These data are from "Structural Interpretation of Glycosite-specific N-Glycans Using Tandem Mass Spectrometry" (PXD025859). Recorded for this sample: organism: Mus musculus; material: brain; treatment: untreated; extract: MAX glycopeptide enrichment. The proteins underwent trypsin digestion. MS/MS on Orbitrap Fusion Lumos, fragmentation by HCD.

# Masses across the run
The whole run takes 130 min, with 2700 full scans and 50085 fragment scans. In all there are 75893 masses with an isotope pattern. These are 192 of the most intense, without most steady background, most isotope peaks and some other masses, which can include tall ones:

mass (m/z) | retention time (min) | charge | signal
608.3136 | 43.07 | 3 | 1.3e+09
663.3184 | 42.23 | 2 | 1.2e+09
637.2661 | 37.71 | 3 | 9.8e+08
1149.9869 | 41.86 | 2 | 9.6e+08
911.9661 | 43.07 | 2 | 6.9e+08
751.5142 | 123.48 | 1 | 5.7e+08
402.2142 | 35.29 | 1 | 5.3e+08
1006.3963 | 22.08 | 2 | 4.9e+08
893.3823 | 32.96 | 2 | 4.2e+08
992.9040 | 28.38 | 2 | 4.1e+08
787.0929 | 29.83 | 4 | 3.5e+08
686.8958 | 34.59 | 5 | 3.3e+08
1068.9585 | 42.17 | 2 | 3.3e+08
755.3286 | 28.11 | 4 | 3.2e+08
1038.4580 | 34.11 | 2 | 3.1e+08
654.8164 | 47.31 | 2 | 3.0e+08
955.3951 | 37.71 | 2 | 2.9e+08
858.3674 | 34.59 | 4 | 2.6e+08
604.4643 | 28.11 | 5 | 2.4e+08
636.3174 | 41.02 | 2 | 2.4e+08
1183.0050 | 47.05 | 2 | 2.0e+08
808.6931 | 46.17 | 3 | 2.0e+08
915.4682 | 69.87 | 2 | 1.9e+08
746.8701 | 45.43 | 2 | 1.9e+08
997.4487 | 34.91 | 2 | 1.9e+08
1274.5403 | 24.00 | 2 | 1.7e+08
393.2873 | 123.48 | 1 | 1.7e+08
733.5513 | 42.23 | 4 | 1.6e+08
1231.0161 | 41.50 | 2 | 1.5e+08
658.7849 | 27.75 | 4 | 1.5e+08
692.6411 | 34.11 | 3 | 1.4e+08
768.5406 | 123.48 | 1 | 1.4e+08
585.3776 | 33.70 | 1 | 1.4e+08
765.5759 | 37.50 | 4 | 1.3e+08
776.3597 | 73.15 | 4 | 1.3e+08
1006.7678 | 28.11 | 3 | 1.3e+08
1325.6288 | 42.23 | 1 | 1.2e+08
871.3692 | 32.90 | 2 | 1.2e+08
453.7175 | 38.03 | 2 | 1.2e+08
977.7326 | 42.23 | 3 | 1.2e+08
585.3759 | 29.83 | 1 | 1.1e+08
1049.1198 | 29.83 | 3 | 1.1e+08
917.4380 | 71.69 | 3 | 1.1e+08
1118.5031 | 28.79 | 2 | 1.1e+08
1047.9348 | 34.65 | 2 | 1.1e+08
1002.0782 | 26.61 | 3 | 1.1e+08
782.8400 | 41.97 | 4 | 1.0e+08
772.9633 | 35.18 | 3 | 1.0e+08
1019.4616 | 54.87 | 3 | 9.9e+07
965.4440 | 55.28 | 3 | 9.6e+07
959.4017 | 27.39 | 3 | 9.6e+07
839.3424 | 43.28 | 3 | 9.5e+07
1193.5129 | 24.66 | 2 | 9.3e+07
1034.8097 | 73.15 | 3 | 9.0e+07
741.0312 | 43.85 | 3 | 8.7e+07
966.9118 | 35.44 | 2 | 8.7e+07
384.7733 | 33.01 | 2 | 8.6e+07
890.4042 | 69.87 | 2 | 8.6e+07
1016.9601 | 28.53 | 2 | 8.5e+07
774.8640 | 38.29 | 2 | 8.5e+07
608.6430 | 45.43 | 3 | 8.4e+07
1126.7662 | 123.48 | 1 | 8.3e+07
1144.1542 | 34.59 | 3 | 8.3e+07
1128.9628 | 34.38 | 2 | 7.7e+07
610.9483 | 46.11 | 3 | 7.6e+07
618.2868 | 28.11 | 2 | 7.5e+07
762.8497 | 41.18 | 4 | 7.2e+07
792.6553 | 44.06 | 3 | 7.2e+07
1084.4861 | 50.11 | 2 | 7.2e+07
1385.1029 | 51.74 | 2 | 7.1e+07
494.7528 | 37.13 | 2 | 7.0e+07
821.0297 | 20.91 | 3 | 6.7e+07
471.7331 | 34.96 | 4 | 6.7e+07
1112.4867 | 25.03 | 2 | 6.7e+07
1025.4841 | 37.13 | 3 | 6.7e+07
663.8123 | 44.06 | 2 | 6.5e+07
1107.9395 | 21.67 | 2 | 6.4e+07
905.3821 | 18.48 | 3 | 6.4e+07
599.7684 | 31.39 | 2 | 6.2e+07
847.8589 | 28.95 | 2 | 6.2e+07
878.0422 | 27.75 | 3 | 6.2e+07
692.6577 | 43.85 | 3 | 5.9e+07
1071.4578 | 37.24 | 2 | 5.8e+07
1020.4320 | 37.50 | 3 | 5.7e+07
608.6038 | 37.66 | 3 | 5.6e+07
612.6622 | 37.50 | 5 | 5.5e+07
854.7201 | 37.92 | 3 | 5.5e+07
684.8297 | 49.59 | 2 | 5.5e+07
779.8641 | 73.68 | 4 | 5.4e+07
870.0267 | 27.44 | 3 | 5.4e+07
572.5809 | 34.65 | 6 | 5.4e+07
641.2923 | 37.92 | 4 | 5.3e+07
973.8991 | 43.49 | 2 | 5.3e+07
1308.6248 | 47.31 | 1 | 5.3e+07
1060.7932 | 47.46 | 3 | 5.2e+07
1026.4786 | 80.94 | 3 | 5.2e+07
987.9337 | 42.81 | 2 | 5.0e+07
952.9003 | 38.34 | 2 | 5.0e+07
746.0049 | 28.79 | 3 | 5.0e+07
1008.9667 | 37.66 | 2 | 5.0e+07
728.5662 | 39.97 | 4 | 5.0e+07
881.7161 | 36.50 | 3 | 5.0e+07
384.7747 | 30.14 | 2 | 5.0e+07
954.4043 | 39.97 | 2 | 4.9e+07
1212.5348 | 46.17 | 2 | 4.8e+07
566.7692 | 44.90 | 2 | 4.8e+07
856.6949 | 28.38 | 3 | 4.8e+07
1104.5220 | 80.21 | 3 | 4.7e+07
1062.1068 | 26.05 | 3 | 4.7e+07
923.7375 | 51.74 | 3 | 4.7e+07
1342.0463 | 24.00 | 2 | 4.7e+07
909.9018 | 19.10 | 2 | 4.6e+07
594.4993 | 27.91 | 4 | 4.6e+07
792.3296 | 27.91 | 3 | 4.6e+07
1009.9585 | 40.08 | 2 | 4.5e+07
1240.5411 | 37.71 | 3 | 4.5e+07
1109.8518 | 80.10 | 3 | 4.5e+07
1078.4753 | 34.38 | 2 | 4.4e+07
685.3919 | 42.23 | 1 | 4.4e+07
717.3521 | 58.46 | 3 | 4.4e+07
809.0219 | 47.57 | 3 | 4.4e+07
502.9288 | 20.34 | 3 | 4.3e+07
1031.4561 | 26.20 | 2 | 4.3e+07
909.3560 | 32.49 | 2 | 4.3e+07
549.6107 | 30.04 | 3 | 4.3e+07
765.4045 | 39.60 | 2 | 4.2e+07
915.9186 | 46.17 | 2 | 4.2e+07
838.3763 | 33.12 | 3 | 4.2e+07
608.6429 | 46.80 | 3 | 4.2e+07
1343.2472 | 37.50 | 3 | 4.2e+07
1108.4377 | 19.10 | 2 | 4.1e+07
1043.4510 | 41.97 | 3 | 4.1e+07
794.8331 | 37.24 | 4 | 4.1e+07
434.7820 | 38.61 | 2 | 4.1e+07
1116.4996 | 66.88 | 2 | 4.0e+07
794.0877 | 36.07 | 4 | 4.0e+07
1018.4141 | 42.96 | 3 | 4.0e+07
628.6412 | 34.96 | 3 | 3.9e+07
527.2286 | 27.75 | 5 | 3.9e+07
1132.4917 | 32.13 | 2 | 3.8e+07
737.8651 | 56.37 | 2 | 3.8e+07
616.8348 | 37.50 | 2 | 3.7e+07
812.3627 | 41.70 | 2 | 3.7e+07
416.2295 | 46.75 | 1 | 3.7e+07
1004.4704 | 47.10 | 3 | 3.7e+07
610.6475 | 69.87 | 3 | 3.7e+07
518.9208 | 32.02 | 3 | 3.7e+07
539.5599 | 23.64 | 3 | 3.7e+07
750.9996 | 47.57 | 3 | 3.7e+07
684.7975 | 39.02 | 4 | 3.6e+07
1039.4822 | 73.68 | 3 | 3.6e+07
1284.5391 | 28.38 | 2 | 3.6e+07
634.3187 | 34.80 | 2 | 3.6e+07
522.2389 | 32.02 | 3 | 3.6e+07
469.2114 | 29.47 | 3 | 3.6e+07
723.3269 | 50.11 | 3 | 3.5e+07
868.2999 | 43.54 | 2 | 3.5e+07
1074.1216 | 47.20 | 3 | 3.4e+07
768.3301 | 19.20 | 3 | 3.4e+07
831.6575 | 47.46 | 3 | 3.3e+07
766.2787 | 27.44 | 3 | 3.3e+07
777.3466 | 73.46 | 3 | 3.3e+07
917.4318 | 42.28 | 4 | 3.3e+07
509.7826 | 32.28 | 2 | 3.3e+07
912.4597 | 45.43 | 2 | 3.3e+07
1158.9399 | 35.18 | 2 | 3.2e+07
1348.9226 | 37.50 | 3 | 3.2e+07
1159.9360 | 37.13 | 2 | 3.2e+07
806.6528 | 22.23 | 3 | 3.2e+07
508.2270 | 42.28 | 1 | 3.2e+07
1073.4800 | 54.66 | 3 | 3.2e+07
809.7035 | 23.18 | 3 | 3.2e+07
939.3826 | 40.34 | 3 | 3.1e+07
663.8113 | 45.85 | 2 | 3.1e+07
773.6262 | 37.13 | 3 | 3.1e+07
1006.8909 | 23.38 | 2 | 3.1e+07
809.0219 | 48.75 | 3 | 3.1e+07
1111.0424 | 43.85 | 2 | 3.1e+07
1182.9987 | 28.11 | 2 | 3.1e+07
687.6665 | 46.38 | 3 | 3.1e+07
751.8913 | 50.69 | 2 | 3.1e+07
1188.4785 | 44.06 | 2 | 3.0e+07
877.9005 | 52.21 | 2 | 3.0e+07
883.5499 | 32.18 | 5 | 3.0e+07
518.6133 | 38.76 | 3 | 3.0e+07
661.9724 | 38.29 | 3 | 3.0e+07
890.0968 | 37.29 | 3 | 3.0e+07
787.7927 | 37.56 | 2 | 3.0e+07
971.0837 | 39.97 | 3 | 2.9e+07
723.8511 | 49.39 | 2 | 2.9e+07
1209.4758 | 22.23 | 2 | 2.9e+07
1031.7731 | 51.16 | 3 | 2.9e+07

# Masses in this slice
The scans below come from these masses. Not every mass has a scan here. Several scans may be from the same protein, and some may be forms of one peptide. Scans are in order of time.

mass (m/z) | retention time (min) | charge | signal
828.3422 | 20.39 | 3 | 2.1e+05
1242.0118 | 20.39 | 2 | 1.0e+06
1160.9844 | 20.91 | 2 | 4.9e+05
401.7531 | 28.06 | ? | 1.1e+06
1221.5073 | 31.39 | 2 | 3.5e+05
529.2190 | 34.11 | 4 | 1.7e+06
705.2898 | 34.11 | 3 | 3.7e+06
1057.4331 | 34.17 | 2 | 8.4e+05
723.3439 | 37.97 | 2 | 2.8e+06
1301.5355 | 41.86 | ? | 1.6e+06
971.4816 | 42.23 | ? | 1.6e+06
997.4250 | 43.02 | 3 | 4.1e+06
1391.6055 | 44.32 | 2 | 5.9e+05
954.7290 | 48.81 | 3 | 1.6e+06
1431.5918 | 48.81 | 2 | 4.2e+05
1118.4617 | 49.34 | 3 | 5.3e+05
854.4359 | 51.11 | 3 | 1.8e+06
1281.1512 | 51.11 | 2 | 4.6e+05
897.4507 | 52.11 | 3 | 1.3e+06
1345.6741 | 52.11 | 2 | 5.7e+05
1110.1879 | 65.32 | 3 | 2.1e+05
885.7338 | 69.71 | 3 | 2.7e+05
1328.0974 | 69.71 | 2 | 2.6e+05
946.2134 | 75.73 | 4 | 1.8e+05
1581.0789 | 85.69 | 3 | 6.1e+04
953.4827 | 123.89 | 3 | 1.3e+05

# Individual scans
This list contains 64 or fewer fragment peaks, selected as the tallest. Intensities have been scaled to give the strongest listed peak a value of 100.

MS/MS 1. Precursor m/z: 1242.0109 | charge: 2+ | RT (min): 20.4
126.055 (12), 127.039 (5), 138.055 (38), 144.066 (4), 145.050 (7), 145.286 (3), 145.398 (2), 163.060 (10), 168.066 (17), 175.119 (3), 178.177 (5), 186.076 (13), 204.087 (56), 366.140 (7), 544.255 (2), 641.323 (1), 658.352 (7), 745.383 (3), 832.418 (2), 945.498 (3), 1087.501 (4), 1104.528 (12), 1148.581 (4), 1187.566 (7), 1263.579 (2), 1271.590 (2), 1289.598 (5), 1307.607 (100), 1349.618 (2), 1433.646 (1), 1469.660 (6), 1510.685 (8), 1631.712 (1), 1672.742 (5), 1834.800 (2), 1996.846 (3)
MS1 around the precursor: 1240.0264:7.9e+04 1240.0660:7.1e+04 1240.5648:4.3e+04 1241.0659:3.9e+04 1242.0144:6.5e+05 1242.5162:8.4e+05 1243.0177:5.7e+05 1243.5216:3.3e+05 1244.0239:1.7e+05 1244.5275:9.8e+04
Possible identities:
  TGN(HexNAc2Hex6)SSPASVER | 0.90
Source protein: Transport and Golgi organization protein 1 homolog (Mia3, Q8BI84)
Peak annotations: y1 (175.119) | y6 (658.352) | y7 (745.383) | y8 (832.418) | y6-NH3 (641.323) | ox HexNAc fragment (138.055) | ox HexNAc fragment (144.066) | ox HexNAc-2H2O (168.066) | ox HexNAc-H2O (186.076) | ox HexNAc (204.087) | ox HexHexNAc (366.140) | Y0 (1104.528) | Y1 (1307.607) | Y2 (1510.685) | Y3 (1672.742) | Y4 (1834.800) | Y5 (1996.846)

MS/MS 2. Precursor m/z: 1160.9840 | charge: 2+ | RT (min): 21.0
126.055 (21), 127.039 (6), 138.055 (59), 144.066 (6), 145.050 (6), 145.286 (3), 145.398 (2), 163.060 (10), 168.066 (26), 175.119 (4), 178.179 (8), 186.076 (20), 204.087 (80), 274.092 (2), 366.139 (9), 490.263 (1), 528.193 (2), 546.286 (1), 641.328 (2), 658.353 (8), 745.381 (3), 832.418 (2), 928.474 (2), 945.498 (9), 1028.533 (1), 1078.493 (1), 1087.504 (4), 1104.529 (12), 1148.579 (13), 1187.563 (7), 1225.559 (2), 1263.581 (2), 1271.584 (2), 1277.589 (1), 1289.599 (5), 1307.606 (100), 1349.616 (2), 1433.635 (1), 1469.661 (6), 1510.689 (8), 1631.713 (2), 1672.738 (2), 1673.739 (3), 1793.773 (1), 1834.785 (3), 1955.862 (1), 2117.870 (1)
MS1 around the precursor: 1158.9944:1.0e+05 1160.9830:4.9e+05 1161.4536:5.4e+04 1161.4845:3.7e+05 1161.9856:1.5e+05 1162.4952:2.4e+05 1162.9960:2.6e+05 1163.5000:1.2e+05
Possible identities:
  TGN(HexNAc2Hex5)SSPASVER | 0.90
Source protein: Transport and Golgi organization protein 1 homolog (Mia3, Q8BI84)
Peak annotations: y1 (175.119) | y4 (490.263) | y6 (658.353) | y7 (745.381) | y8 (832.418) | y6-NH3 (641.328) | ox HexNAc fragment (138.055) | ox HexNAc fragment (144.066) | ox HexNAc-2H2O (168.066) | ox HexNAc-H2O (186.076) | ox HexNAc (204.087) | ox HexHexNAc (366.139) | ox Hex2HexNAc (528.193) | Y0 (1104.529) | Y1 (1307.606) | Y2 (1510.689) | Y3 (1672.738) | Y4 (1834.785) | Y3 isotope (1673.739)

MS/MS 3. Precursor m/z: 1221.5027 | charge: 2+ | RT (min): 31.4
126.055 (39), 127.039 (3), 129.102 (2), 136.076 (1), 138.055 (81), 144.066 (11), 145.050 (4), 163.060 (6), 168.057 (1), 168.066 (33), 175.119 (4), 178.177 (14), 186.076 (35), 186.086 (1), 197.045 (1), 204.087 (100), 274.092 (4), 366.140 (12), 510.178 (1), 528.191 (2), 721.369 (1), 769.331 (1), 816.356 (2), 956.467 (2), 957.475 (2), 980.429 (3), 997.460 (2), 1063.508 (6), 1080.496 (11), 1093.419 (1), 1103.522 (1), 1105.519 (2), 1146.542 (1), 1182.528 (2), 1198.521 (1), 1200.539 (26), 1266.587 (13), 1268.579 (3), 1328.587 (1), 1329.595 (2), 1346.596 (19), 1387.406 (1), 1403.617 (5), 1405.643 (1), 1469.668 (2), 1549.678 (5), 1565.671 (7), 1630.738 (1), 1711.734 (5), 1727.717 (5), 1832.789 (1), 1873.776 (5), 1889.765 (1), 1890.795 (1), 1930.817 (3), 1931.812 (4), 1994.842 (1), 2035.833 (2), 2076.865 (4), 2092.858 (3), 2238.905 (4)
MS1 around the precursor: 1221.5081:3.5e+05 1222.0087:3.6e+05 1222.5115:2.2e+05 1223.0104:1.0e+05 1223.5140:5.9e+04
Possible identities: unknown

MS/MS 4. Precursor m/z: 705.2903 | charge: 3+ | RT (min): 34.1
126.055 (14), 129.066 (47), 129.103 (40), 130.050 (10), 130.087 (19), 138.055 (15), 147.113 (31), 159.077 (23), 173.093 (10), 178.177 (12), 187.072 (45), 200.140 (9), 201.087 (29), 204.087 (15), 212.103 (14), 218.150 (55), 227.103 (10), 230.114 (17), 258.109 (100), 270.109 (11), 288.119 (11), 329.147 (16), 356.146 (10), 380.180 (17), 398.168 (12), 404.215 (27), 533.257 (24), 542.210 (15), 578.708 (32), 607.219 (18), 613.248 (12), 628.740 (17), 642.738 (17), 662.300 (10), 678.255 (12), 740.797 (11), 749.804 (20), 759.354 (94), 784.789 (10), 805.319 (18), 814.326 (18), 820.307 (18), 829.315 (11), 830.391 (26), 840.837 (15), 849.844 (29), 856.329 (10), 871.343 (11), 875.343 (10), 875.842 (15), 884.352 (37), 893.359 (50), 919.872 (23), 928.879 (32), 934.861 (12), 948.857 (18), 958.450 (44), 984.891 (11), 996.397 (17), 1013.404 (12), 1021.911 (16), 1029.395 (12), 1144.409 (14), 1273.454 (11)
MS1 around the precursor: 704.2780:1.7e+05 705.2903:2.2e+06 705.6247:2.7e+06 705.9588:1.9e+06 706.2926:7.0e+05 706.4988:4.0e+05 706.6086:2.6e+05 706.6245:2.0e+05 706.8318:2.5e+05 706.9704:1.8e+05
Possible identities:
  AGEASAESTGAADGAAPEEGEAK + a calcium ion in place of two protons (+37.947 Da) (site open) | 0.90
Source protein: Brain acid soluble protein 1 (Basp1, Q91XV3)
Peak annotations: y1 (147.113) | y2 (218.150) | y4 (404.215) | y5 (533.257) | y6 (662.300) | y7 (759.354) | y7++ (380.180) | y8 (830.391) | y10 (958.450) | y17++ (814.326) | y18++ (849.844) | y19++ (893.359) | y20++ (928.879) | y22++ (1021.911) | b2 (129.066) | b3 (258.109) | b4 (329.147) | y1-H2O (129.103) | y1-NH3 (130.087) | y2-H2O (200.140) | y17-H2O++ (805.319) | y18-H2O++ (840.837) | y19-H2O++ (884.352) | y20-H2O++ (919.872) | y21-NH3++ (984.891) | y22-NH3++ (1013.404) | b5-H2O (398.168) | a3 (230.114) | int(AS) (159.077) | int(EA-CO) (173.093) | int(GE) (187.072) | int(EA) (201.087) | int(PE) (227.103) | int(EAS-H2O) (270.109) | int(EAS) (288.119) | int(PEE) (356.146) | int(PEEGE) (542.210) | int(PEEGEA) (613.248)

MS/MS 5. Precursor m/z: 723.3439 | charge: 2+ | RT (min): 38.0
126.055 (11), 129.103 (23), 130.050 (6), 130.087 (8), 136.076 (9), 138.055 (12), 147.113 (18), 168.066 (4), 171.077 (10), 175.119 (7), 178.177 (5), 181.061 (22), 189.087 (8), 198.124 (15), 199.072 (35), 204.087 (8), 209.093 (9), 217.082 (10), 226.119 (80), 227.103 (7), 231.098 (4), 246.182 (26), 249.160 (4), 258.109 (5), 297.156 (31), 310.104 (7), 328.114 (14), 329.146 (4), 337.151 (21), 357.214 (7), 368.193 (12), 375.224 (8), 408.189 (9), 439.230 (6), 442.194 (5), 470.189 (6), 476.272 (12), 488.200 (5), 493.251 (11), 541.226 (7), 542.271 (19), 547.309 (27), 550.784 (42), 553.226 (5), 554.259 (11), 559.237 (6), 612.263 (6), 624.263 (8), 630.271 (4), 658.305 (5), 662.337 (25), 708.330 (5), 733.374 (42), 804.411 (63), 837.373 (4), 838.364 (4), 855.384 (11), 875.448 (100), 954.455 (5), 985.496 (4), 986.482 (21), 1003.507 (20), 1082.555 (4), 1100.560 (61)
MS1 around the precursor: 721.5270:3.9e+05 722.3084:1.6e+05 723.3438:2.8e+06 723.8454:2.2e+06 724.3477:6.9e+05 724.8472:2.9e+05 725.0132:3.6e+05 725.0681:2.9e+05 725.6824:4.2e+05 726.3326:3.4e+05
Possible identities:
  ESEPQAAADATEVK | 0.99
Source protein: Brain acid soluble protein 1 (Basp1, Q91XV3)
Peak annotations: y1 (147.113) | y2 (246.182) | y3 (375.224) | y4 (476.272) | y5 (547.309) | y6 (662.337) | y7 (733.374) | y8 (804.411) | y9 (875.448) | y10 (1003.507) | y11 (1100.560) | y11++ (550.784) | b2 (217.082) | y1-H2O (129.103) | y1-NH3 (130.087) | y3-H2O (357.214) | y10-H2O (985.496) | y10-NH3 (986.482) | y10-H2O++ (493.251) | y11-H2O (1082.555) | y11-NH3++ (542.271) | b2-H2O (199.072) | b3-H2O (328.114) | b5-H2O (553.226) | b6-H2O (624.263) | a2 (189.087) | int(PQ-CO) (198.124) | int(EP-H2O) (209.093) | int(PQ) (226.119) | int(EP) (227.103) | int(TE) (231.098) | int(AAD) (258.109) | int(PQA) (297.156) | int(AAAD) (329.146) | int(PQAA) (368.193) | int(PQAAA) (439.230) | int(SEPQ) (442.194) | int(PQAAAD) (554.259)

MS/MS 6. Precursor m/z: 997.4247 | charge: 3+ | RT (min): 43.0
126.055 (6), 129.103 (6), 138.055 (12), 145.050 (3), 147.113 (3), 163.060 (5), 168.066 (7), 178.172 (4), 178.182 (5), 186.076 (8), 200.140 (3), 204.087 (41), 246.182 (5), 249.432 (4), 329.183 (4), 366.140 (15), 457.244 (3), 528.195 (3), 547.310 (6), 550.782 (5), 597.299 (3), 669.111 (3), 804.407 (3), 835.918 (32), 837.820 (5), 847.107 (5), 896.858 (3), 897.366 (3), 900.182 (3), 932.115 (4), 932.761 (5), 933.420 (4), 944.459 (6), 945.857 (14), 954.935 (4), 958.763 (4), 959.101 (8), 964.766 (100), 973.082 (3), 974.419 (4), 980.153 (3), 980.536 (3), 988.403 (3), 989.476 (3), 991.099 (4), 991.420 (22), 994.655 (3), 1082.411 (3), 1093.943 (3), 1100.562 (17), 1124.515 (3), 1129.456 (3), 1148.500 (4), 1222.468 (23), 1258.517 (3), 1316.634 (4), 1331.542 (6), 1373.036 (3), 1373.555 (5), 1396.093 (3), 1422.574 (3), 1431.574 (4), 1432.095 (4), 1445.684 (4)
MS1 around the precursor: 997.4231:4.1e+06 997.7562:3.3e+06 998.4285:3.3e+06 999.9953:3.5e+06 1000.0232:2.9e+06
Relative to scan 5, the neutral mass is about 1544.58 Da heavier. Shared peaks include that scan's y1, y2, y5, y8, y11 and y11++.
Possible identities:
  KAEGAGT(ph)EEEGT(ph)PKESEPQAAADATEVK | 0.95
Source protein: Brain acid soluble protein 1 (Basp1, Q91XV3)
Peak annotations: y1 (147.113) | y2 (246.182) | y5 (547.310) | y8 (804.407) | y11 (1100.562) | y11++ (550.782) | y13 (1316.634) | y14 (1445.684) | y16++ (835.918) | y18++ (954.935) | y21++ (1148.500) | y25++ (1331.542) | y27++ (1431.574) | b2 (200.140) | b3 (329.183) | b5 (457.244) | b10 (1082.411) | b15++ (837.820) | b17++ (945.857) | b20++ (1093.943) | b21++ (1129.456) | b23++ (1222.468) | b26++ (1373.036) | b27++ (1422.574) | y1-H2O (129.103) | y23-H2O++ (1258.517) | b7-H3PO4 (597.299) | b17-H3PO4++ (896.858) | parent-H3PO4+++ (964.766) | parent-H2O+++ (991.420) | b17-H3PO4++ isotope (897.366)

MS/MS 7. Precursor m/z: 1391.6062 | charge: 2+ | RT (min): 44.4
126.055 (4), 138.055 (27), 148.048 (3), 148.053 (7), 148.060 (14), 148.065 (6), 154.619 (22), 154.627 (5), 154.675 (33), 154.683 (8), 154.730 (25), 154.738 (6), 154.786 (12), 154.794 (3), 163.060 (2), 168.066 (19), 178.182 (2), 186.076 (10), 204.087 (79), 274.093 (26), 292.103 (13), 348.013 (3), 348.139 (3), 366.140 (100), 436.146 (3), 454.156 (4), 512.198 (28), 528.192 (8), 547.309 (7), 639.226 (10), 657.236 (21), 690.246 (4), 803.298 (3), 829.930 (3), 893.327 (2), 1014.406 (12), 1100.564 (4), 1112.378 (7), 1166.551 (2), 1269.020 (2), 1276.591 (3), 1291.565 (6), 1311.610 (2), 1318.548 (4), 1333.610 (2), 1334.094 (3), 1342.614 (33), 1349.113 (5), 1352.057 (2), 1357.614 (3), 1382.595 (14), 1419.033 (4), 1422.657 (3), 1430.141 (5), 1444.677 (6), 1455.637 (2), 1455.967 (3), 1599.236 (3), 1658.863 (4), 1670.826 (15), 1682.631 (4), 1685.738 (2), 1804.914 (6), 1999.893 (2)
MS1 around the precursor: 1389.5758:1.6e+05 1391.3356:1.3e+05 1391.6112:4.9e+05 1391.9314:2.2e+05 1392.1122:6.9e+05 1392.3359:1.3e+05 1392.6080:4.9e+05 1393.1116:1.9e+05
Relative to scan 6, this peptide measures about 208.05 Da lighter. Shared peaks include that scan's y5 and y11. Shifted by that mass, divided by the ion's charge: scan 6's b26++ to 1269.020 (b25++ here), b27++ to 1318.548 (b26++ here).
Possible identities:
  AEGAGTEEEGT(ph)PKESEPQAAADATEVK | 0.60
  AEGAGT(ph)EEEGTPKESEPQAAADATEVK | 0.10
These differ only in where the modification sits.
Source protein: Brain acid soluble protein 1 (Basp1, Q91XV3), if the peptide is right
Peak annotations (top candidate): y5 (547.309) | y11 (1100.564) | y16 (1670.826) | y25++ (1291.565) | b11 (1112.378) | b16 (1682.631) | b25++ (1269.020) | b26++ (1318.548) | b11-H3PO4 (1014.406) | b15-H3PO4 (1455.637) | parent-H3PO4++ (1342.614) | parent-H2O++ (1382.595)

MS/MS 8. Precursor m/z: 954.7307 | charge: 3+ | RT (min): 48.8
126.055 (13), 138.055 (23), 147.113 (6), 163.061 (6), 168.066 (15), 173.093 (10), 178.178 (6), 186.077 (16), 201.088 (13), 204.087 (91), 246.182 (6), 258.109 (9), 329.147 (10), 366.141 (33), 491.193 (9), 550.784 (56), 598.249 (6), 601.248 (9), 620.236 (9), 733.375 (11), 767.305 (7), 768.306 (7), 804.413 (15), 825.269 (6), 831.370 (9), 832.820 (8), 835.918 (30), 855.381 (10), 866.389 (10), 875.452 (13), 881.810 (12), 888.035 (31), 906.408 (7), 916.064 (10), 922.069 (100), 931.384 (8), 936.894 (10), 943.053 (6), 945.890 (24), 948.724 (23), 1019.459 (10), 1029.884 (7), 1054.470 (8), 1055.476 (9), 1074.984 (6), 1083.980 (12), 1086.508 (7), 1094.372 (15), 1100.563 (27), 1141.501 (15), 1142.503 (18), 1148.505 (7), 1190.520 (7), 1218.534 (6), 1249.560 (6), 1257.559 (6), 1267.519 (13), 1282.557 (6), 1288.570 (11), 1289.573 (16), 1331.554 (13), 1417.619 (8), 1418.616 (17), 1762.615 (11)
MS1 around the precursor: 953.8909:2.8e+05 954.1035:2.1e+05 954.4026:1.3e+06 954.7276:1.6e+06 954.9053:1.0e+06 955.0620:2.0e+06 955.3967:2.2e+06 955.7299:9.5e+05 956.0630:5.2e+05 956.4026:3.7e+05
Relative to scan 6, the neutral mass is about 128.08 Da lighter. Recurring here: that scan's y1, y2, y8, y11, y11++, y16++, y21++ and y25++. Shifted by that mass, divided by the ion's charge: that scan's b17++ to 881.810 (b16++ here), b20++ to 1029.884 (b19++ here).
Possible identities:
  AEGAGT(ph)EEEGT(ph)PKESEPQAAADATEVK | 0.95
Source protein: Brain acid soluble protein 1 (Basp1, Q91XV3)
Peak annotations: y1 (147.113) | y2 (246.182) | y7 (733.375) | y8 (804.413) | y9 (875.452) | y11 (1100.563) | y11++ (550.784) | y16++ (835.918) | y19++ (1019.459) | y20++ (1083.980) | y21++ (1148.505) | y23++ (1267.519) | y25++ (1331.554) | y25+++ (888.035) | b2 (201.088) | b3 (258.109) | b4 (329.147) | b8 (825.269) | b16 (1762.615) | b16++ (881.810) | b19++ (1029.884) | y20-H2O++ (1074.984) | y23-H3PO4++ (1218.534) | y25-H3PO4++ (1282.557) | b7-H3PO4 (598.249) | b11-H3PO4 (1094.372) | b15-H3PO4++ (768.306) | b16-H3PO4++ (832.820) | a2 (173.093) | parent-H3PO4+++ (922.069) | parent-H2O+++ (948.724)

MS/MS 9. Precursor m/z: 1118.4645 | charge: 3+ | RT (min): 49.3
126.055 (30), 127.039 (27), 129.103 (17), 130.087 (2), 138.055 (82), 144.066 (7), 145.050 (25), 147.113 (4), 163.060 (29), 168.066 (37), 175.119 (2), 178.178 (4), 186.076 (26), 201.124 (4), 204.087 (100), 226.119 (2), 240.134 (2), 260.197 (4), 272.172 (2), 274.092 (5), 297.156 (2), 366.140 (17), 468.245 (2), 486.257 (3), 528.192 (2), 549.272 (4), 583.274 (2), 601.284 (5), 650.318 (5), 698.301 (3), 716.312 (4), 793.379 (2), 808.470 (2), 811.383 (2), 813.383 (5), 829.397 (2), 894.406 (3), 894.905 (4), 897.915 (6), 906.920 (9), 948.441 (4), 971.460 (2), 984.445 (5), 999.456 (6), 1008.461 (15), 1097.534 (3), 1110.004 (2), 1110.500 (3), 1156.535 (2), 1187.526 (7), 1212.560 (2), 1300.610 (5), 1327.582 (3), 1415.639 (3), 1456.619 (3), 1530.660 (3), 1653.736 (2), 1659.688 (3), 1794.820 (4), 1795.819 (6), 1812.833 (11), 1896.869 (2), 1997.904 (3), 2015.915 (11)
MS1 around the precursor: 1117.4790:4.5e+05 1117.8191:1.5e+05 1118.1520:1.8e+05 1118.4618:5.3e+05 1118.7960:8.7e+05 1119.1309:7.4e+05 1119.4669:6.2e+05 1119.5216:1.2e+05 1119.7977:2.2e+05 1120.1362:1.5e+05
Possible identities:
  EVKEDDIGNYTC(cam)ELK carrying about 1541 Da of N-glycan of unsettled composition | 0.90
Source protein: Interleukin-1 receptor accessory protein-like 1 (Il1rapl1, P59823)
Peak annotations: y1 (147.113) | y2 (260.197) | y4 (549.272) | y5 (650.318) | y6 (813.383) | y8 (984.445) | y9 (1097.534) | y10 (1212.560) | y11 (1327.582) | y12 (1456.619) | b4 (486.257) | b5 (601.284) | b6 (716.312) | b7 (829.397) | y1-H2O (129.103) | y1-NH3 (130.087) | b4-H2O (468.245) | b5-H2O (583.274) | b6-H2O (698.301) | b7-H2O (811.383) | a2 (201.124) | ox HexNAc fragment (138.055) | ox HexNAc fragment (144.066) | ox HexNAc-2H2O (168.066) | ox HexNAc-H2O (186.076) | ox HexNAc (204.087) | ox HexHexNAc (366.140) | ox Hex2HexNAc (528.192) | Y0++ (906.920) | Y1++ (1008.461) | Y2++ (1110.004) | Y0 (1812.833) | Y1 (2015.915) | Y2++ isotope (1110.500)

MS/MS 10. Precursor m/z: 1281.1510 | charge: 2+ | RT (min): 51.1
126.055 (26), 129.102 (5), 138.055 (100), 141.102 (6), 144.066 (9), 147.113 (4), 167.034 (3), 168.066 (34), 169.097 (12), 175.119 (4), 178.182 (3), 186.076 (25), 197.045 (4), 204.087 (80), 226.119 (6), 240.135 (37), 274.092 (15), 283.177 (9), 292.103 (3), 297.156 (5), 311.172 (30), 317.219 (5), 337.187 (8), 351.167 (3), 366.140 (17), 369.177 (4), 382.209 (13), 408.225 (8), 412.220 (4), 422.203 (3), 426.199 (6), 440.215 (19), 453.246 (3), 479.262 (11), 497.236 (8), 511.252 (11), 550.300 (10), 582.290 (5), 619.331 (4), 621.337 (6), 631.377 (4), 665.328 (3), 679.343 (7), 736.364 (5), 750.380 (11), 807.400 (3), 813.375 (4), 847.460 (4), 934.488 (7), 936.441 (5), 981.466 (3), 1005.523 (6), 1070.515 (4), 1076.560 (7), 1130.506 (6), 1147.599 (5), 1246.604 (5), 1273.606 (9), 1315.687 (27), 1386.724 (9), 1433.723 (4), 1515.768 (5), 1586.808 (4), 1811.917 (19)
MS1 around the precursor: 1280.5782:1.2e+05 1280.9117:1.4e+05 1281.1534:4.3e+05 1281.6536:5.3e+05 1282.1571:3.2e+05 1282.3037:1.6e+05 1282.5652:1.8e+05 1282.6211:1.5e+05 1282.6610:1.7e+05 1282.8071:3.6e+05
Possible identities:
  APAAPAAAEPQAEAPAAAASSEQSVAVK | 0.99
Source protein: Brain acid soluble protein 1 (Basp1, Q91XV3)
Peak annotations: y1 (147.113) | y3 (317.219) | y6 (631.377) | y8 (847.460) | y9 (934.488) | y10 (1005.523) | y11 (1076.560) | y12 (1147.599) | y14 (1315.687) | y15 (1386.724) | y16 (1515.768) | y17 (1586.808) | y19 (1811.917) | b2 (169.097) | b3 (240.135) | b4 (311.172) | b5 (408.225) | b6 (479.262) | b7 (550.300) | b8 (621.337) | b9 (750.380) | b14 (1246.604) | y1-H2O (129.102) | a2 (141.102) | a4 (283.177) | int(PQA) (297.156) | int(PAAP) (337.187) | int(AAEP) (369.177) | int(PAAAA) (382.209) | int(AEPQ) (426.199) | int(PAAAE) (440.215) | int(PQAEA) (497.236)

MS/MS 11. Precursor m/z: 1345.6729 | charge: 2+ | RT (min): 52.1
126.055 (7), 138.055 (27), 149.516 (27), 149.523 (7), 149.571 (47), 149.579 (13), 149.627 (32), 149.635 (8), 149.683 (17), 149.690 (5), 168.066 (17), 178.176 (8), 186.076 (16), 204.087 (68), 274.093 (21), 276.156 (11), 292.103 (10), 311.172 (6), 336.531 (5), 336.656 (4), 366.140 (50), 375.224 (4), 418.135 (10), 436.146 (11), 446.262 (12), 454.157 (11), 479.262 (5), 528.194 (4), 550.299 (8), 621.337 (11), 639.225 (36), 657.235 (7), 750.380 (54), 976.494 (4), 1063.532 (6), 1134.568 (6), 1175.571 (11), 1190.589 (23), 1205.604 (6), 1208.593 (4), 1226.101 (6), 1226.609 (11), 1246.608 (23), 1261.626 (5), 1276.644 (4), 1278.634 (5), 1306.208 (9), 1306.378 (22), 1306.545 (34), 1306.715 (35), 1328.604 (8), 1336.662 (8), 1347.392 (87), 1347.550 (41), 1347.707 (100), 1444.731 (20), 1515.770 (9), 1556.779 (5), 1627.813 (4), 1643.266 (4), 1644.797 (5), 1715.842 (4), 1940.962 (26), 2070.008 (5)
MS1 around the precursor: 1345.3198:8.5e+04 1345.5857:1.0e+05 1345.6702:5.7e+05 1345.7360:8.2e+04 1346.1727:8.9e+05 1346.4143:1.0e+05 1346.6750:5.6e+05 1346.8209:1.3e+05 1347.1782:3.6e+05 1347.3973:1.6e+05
Relative to scan 10, the neutral mass is about 129.04 Da heavier. Shared peaks include that scan's b4, b6, b7, b8, b9 and b14. Shifted by that mass: that scan's y1 to 276.156 (y2 here), y3 to 446.262 (y4 here), y8 to 976.494 (y9 here), y9 to 1063.532 (y10 here), y10 to 1134.568 (y11 here).
Possible identities:
  APAAPAAAEPQAEAPAAAASSEQSVAVKE | 0.99
Source protein: Brain acid soluble protein 1 (Basp1, Q91XV3)
Peak annotations: y2 (276.156) | y3 (375.224) | y4 (446.262) | y9 (976.494) | y10 (1063.532) | y11 (1134.568) | y12 (1205.604) | y13 (1276.644) | y15 (1444.731) | y16 (1515.770) | y18 (1715.842) | y20 (1940.962) | y21 (2070.008) | y25++ (1190.589) | y26++ (1226.101) | y27++ (1261.626) | b4 (311.172) | b6 (479.262) | b7 (550.299) | b8 (621.337) | b9 (750.380) | b13 (1175.571) | b14 (1246.608) | b18 (1556.779) | b19 (1627.813) | parent-H2O++ (1336.662) | y26++ isotope (1226.609)

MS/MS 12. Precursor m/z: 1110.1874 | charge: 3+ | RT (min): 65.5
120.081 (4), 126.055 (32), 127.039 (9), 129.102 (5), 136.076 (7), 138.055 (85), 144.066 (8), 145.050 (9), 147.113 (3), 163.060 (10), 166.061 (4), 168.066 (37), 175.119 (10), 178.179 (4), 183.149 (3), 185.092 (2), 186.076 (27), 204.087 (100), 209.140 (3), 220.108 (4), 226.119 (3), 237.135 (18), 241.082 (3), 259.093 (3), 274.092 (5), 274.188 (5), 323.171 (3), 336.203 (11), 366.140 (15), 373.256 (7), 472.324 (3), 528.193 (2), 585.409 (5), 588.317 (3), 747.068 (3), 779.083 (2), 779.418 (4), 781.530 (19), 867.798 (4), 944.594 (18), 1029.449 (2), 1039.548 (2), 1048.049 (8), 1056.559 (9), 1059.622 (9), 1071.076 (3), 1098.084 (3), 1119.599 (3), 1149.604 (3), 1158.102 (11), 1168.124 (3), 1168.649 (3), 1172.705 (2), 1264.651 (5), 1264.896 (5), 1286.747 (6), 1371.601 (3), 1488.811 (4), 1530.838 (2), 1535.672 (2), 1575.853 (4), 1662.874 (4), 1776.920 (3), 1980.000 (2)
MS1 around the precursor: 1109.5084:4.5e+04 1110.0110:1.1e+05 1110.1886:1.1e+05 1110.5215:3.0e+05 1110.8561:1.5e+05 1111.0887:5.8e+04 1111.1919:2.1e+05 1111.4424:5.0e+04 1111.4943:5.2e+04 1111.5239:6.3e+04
Possible identities:
  VHVN(HexNAc2Hex5)SSSDNLDYPVLVVVR | 0.90
Source protein: SID1 transmembrane family member 1 (Sidt1, Q6AXF6)
Peak annotations: y1 (175.119) | y2 (274.188) | y3 (373.256) | y4 (472.324) | y5 (585.409) | y7 (781.530) | y8 (944.594) | y9 (1059.622) | y10 (1172.705) | y11 (1286.747) | y13 (1488.811) | y14 (1575.853) | y15 (1662.874) | y16 (1776.920) | b2 (237.135) | b3 (336.203) | y14-H2O++ (779.418) | a2 (209.140) | ox HexNAc fragment (138.055) | ox HexNAc fragment (144.066) | ox HexNAc-2H2O (168.066) | ox HexNAc-H2O (186.076) | ox HexNAc (204.087) | ox HexHexNAc (366.140) | ox Hex2HexNAc (528.193) | Y0++ (1056.559) | Y1++ (1158.102) | imm(Y) (136.076)

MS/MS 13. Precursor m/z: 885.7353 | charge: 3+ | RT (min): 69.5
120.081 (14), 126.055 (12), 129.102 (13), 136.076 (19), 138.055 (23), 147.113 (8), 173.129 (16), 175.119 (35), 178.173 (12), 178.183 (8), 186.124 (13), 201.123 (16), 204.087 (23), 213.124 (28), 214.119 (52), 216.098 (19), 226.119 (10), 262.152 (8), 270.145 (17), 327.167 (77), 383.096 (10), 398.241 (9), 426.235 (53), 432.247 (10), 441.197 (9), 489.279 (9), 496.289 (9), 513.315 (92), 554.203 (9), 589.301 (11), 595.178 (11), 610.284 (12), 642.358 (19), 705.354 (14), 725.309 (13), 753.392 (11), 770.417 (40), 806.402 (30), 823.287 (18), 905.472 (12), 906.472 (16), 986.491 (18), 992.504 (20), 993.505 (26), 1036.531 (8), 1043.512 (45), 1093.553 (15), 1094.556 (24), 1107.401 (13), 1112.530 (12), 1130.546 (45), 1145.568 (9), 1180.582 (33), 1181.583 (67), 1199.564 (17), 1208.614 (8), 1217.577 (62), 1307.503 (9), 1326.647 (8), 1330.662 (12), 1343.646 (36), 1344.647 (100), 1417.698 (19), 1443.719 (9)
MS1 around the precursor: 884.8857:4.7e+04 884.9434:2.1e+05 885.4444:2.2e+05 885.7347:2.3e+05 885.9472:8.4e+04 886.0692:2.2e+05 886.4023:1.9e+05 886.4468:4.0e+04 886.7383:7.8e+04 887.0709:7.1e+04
Possible identities:
  TNS(ph)PDLDSQSLSLSSGTDQEPLQR | 0.98
Source protein: Actin-binding LIM protein 2 (Ablim2, Q8BL65)
Peak annotations: y1 (175.119) | y4 (513.315) | y5 (642.358) | y6 (770.417) | y8 (986.491) | y9 (1043.512) | y10 (1130.546) | y11 (1217.577) | y12 (1330.662) | y13 (1417.698) | b2 (216.098) | b3 (383.096) | b5 (595.178) | b7 (823.287) | y4-NH3 (496.289) | y6-NH3 (753.392) | y10-H2O (1112.530) | y11-H2O (1199.564) | b6-H3PO4 (610.284) | b7-H3PO4 (725.309) | b10-H2O (1107.401) | int(PDLD) (441.197)

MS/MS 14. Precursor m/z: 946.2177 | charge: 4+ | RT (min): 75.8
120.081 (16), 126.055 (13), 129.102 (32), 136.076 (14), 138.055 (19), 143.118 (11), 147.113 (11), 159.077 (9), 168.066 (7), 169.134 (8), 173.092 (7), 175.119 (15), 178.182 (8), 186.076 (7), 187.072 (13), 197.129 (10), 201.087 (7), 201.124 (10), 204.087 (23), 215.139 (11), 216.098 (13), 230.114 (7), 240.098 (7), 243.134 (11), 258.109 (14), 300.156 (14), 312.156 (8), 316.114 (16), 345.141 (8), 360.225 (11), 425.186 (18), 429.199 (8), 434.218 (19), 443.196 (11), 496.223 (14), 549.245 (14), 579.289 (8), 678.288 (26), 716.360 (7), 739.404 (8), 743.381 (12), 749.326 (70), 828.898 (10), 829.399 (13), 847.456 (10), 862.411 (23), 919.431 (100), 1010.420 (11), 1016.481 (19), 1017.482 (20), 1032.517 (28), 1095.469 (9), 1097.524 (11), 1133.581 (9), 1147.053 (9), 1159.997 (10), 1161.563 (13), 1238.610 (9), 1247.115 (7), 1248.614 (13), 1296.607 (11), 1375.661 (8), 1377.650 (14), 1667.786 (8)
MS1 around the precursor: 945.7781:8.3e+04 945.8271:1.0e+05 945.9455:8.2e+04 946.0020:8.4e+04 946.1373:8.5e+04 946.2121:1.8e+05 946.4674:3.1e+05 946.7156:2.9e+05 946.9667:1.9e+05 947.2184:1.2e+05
Possible identities:
  GEEILTQHSTAEGSGGLGEKPDVLSQELGIAEDQMR | 0.99
Source protein: Nesprin-1 (Syne1, Q6ZWR6)
Peak annotations: y1 (175.119) | y3 (434.218) | y4 (549.245) | y5 (678.288) | y6 (749.326) | y7 (862.411) | y8 (919.431) | y9 (1032.517) | y10 (1161.563) | y20+++ (743.381) | b2 (187.072) | b3 (316.114) | b4 (429.199) | b12 (1296.607) | b17 (1667.786) | b22++ (1097.524) | b23++ (1147.053) | b25++ (1247.115) | b27++ (1375.661) | a2 (159.077) | int(TA) (173.092) | int(LT-H2O) (197.129) | int(AE) (201.087) | int(LS) (201.124) | int(LT) (215.139) | int(SQ) (216.098) | int(TQ) (230.114) | int(QE-H2O) (240.098) | int(EI) (243.134) | int(QE) (258.109) | int(LGE) (300.156) | int(PDV) (312.156) | int(SQE) (345.141)

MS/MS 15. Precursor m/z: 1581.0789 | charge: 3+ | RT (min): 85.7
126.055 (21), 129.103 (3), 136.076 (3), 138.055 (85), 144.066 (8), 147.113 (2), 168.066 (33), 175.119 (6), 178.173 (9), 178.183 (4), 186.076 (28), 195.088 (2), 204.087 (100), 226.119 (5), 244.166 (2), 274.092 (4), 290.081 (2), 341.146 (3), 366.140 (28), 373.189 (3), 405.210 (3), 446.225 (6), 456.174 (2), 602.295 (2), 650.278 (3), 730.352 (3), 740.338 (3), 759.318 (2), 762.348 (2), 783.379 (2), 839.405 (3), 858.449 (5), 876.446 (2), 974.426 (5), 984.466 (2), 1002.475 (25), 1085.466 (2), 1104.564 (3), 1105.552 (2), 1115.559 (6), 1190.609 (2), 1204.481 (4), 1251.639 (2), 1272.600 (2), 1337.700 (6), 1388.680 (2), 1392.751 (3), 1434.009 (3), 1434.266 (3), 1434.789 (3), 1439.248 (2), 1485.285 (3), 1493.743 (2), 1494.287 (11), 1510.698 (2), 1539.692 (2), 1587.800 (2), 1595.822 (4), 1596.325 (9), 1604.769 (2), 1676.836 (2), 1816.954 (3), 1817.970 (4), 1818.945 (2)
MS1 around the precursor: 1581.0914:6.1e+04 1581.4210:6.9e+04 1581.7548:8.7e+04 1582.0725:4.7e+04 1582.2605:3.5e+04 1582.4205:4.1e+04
Possible identities: unassigned

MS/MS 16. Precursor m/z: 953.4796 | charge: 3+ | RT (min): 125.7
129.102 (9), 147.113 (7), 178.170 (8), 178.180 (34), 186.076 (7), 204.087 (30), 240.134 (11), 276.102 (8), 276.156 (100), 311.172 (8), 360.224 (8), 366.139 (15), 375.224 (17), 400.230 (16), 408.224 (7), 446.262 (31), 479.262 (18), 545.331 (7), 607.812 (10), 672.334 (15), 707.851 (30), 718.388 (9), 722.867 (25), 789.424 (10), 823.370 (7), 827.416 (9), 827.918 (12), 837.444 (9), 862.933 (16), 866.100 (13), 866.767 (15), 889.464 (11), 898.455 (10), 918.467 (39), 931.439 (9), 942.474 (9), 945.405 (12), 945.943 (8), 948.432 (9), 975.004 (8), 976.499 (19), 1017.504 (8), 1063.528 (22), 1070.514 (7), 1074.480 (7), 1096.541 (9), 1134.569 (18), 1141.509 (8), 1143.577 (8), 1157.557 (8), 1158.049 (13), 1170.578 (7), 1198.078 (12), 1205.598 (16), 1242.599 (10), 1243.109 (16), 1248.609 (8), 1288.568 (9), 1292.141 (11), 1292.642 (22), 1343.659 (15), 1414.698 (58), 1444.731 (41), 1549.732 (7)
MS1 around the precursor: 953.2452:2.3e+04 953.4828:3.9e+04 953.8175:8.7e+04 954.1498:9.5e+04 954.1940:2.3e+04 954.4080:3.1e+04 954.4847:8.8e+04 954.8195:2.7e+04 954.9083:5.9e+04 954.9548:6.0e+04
Compared with scan 11, this peptide measures about 168.09 Da heavier. Recurring here: that scan's y2, y3, y4, y9, y10, y11, y12 and y15. Shifted by that mass: scan 11's b4 to 479.262 (b6 here), b7 to 718.388 (b9 here), b8 to 789.424 (b10 here), b9 to 918.467 (b11 here), b13 to 1343.659 (b15 here).
Possible identities:
  APAPAAPAAAEPQAEAPAAAASSEQSVAVKE | 0.98
Source protein: Brain acid soluble protein 1 (Basp1, Q91XV3)
Peak annotations: y2 (276.156) | y3 (375.224) | y4 (446.262) | y5 (545.331) | y8 (889.464) | y9 (976.499) | y10 (1063.528) | y11 (1134.569) | y12 (1205.598) | y15 (1444.731) | y15++ (722.867) | b3 (240.134) | b5 (408.224) | b6 (479.262) | b9 (718.388) | b10 (789.424) | b11 (918.467) | b13 (1143.577) | b15 (1343.659) | b16 (1414.698) | int(APAA) (311.172)

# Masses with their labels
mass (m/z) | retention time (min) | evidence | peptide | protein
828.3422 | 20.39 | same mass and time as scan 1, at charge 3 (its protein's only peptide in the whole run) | TGN(HexNAc2Hex6)SSPASVER | Mia3 (rests on one peptide)
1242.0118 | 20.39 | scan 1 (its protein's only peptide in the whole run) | TGN(HexNAc2Hex6)SSPASVER | Mia3 (rests on one peptide)
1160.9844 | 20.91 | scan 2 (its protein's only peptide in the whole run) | TGN(HexNAc2Hex5)SSPASVER | Mia3 (rests on one peptide)
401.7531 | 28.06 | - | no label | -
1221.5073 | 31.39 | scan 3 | no label | -
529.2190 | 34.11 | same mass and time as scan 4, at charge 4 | AGEASAESTGAADGAAPEEGEAK with a calcium ion in place of two protons (+37.947 Da); the site is not settled | Basp1
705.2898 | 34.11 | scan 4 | AGEASAESTGAADGAAPEEGEAK + a calcium ion in place of two protons (+37.947 Da) (site open) | Basp1
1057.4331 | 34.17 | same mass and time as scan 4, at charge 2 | AGEASAESTGAADGAAPEEGEAK and a calcium ion in place of two protons (+37.947 Da), position not fixed by the fragments | Basp1
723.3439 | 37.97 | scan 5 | ESEPQAAADATEVK | Basp1
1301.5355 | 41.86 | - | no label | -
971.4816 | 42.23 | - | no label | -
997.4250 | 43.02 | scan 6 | KAEGAGT(ph)EEEGT(ph)PKESEPQAAADATEVK | Basp1
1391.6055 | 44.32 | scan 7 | AEGAGTEEEGT(ph)PKESEPQAAADATEVK (uncertain) | Basp1, if the peptide is right
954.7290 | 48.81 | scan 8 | AEGAGT(ph)EEEGT(ph)PKESEPQAAADATEVK | Basp1
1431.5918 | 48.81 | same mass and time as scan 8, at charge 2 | AEGAGT(ph)EEEGT(ph)PKESEPQAAADATEVK | Basp1
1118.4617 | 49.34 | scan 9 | EVKEDDIGNYTC(cam)ELK carrying about 1541 Da of N-glycan of unsettled composition | Il1rapl1
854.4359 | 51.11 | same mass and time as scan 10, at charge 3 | APAAPAAAEPQAEAPAAAASSEQSVAVK | Basp1
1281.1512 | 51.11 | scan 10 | APAAPAAAEPQAEAPAAAASSEQSVAVK | Basp1
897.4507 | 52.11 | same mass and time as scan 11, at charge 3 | APAAPAAAEPQAEAPAAAASSEQSVAVKE | Basp1
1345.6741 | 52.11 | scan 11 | APAAPAAAEPQAEAPAAAASSEQSVAVKE | Basp1
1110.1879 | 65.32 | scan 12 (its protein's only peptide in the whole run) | VHVN(HexNAc2Hex5)SSSDNLDYPVLVVVR | Sidt1 (rests on one peptide)
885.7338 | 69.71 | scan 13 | TNS(ph)PDLDSQSLSLSSGTDQEPLQR | Ablim2
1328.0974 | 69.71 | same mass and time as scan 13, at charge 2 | TNS(ph)PDLDSQSLSLSSGTDQEPLQR | Ablim2
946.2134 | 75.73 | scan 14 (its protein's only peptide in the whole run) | GEEILTQHSTAEGSGGLGEKPDVLSQELGIAEDQMR | Syne1 (rests on one peptide)
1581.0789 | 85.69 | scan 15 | no label | -
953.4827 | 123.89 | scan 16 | APAPAAPAAAEPQAEAPAAAASSEQSVAVKE | Basp1

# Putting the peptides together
- Scans 4, 5, 6, 8, 10, 11 and 16: 7 peptides of Brain acid soluble protein 1 (Basp1, Q91XV3). These scans cover residues 25-52, 124-146 and 196-226 of its 226 residues. Scan 7 may belong here too.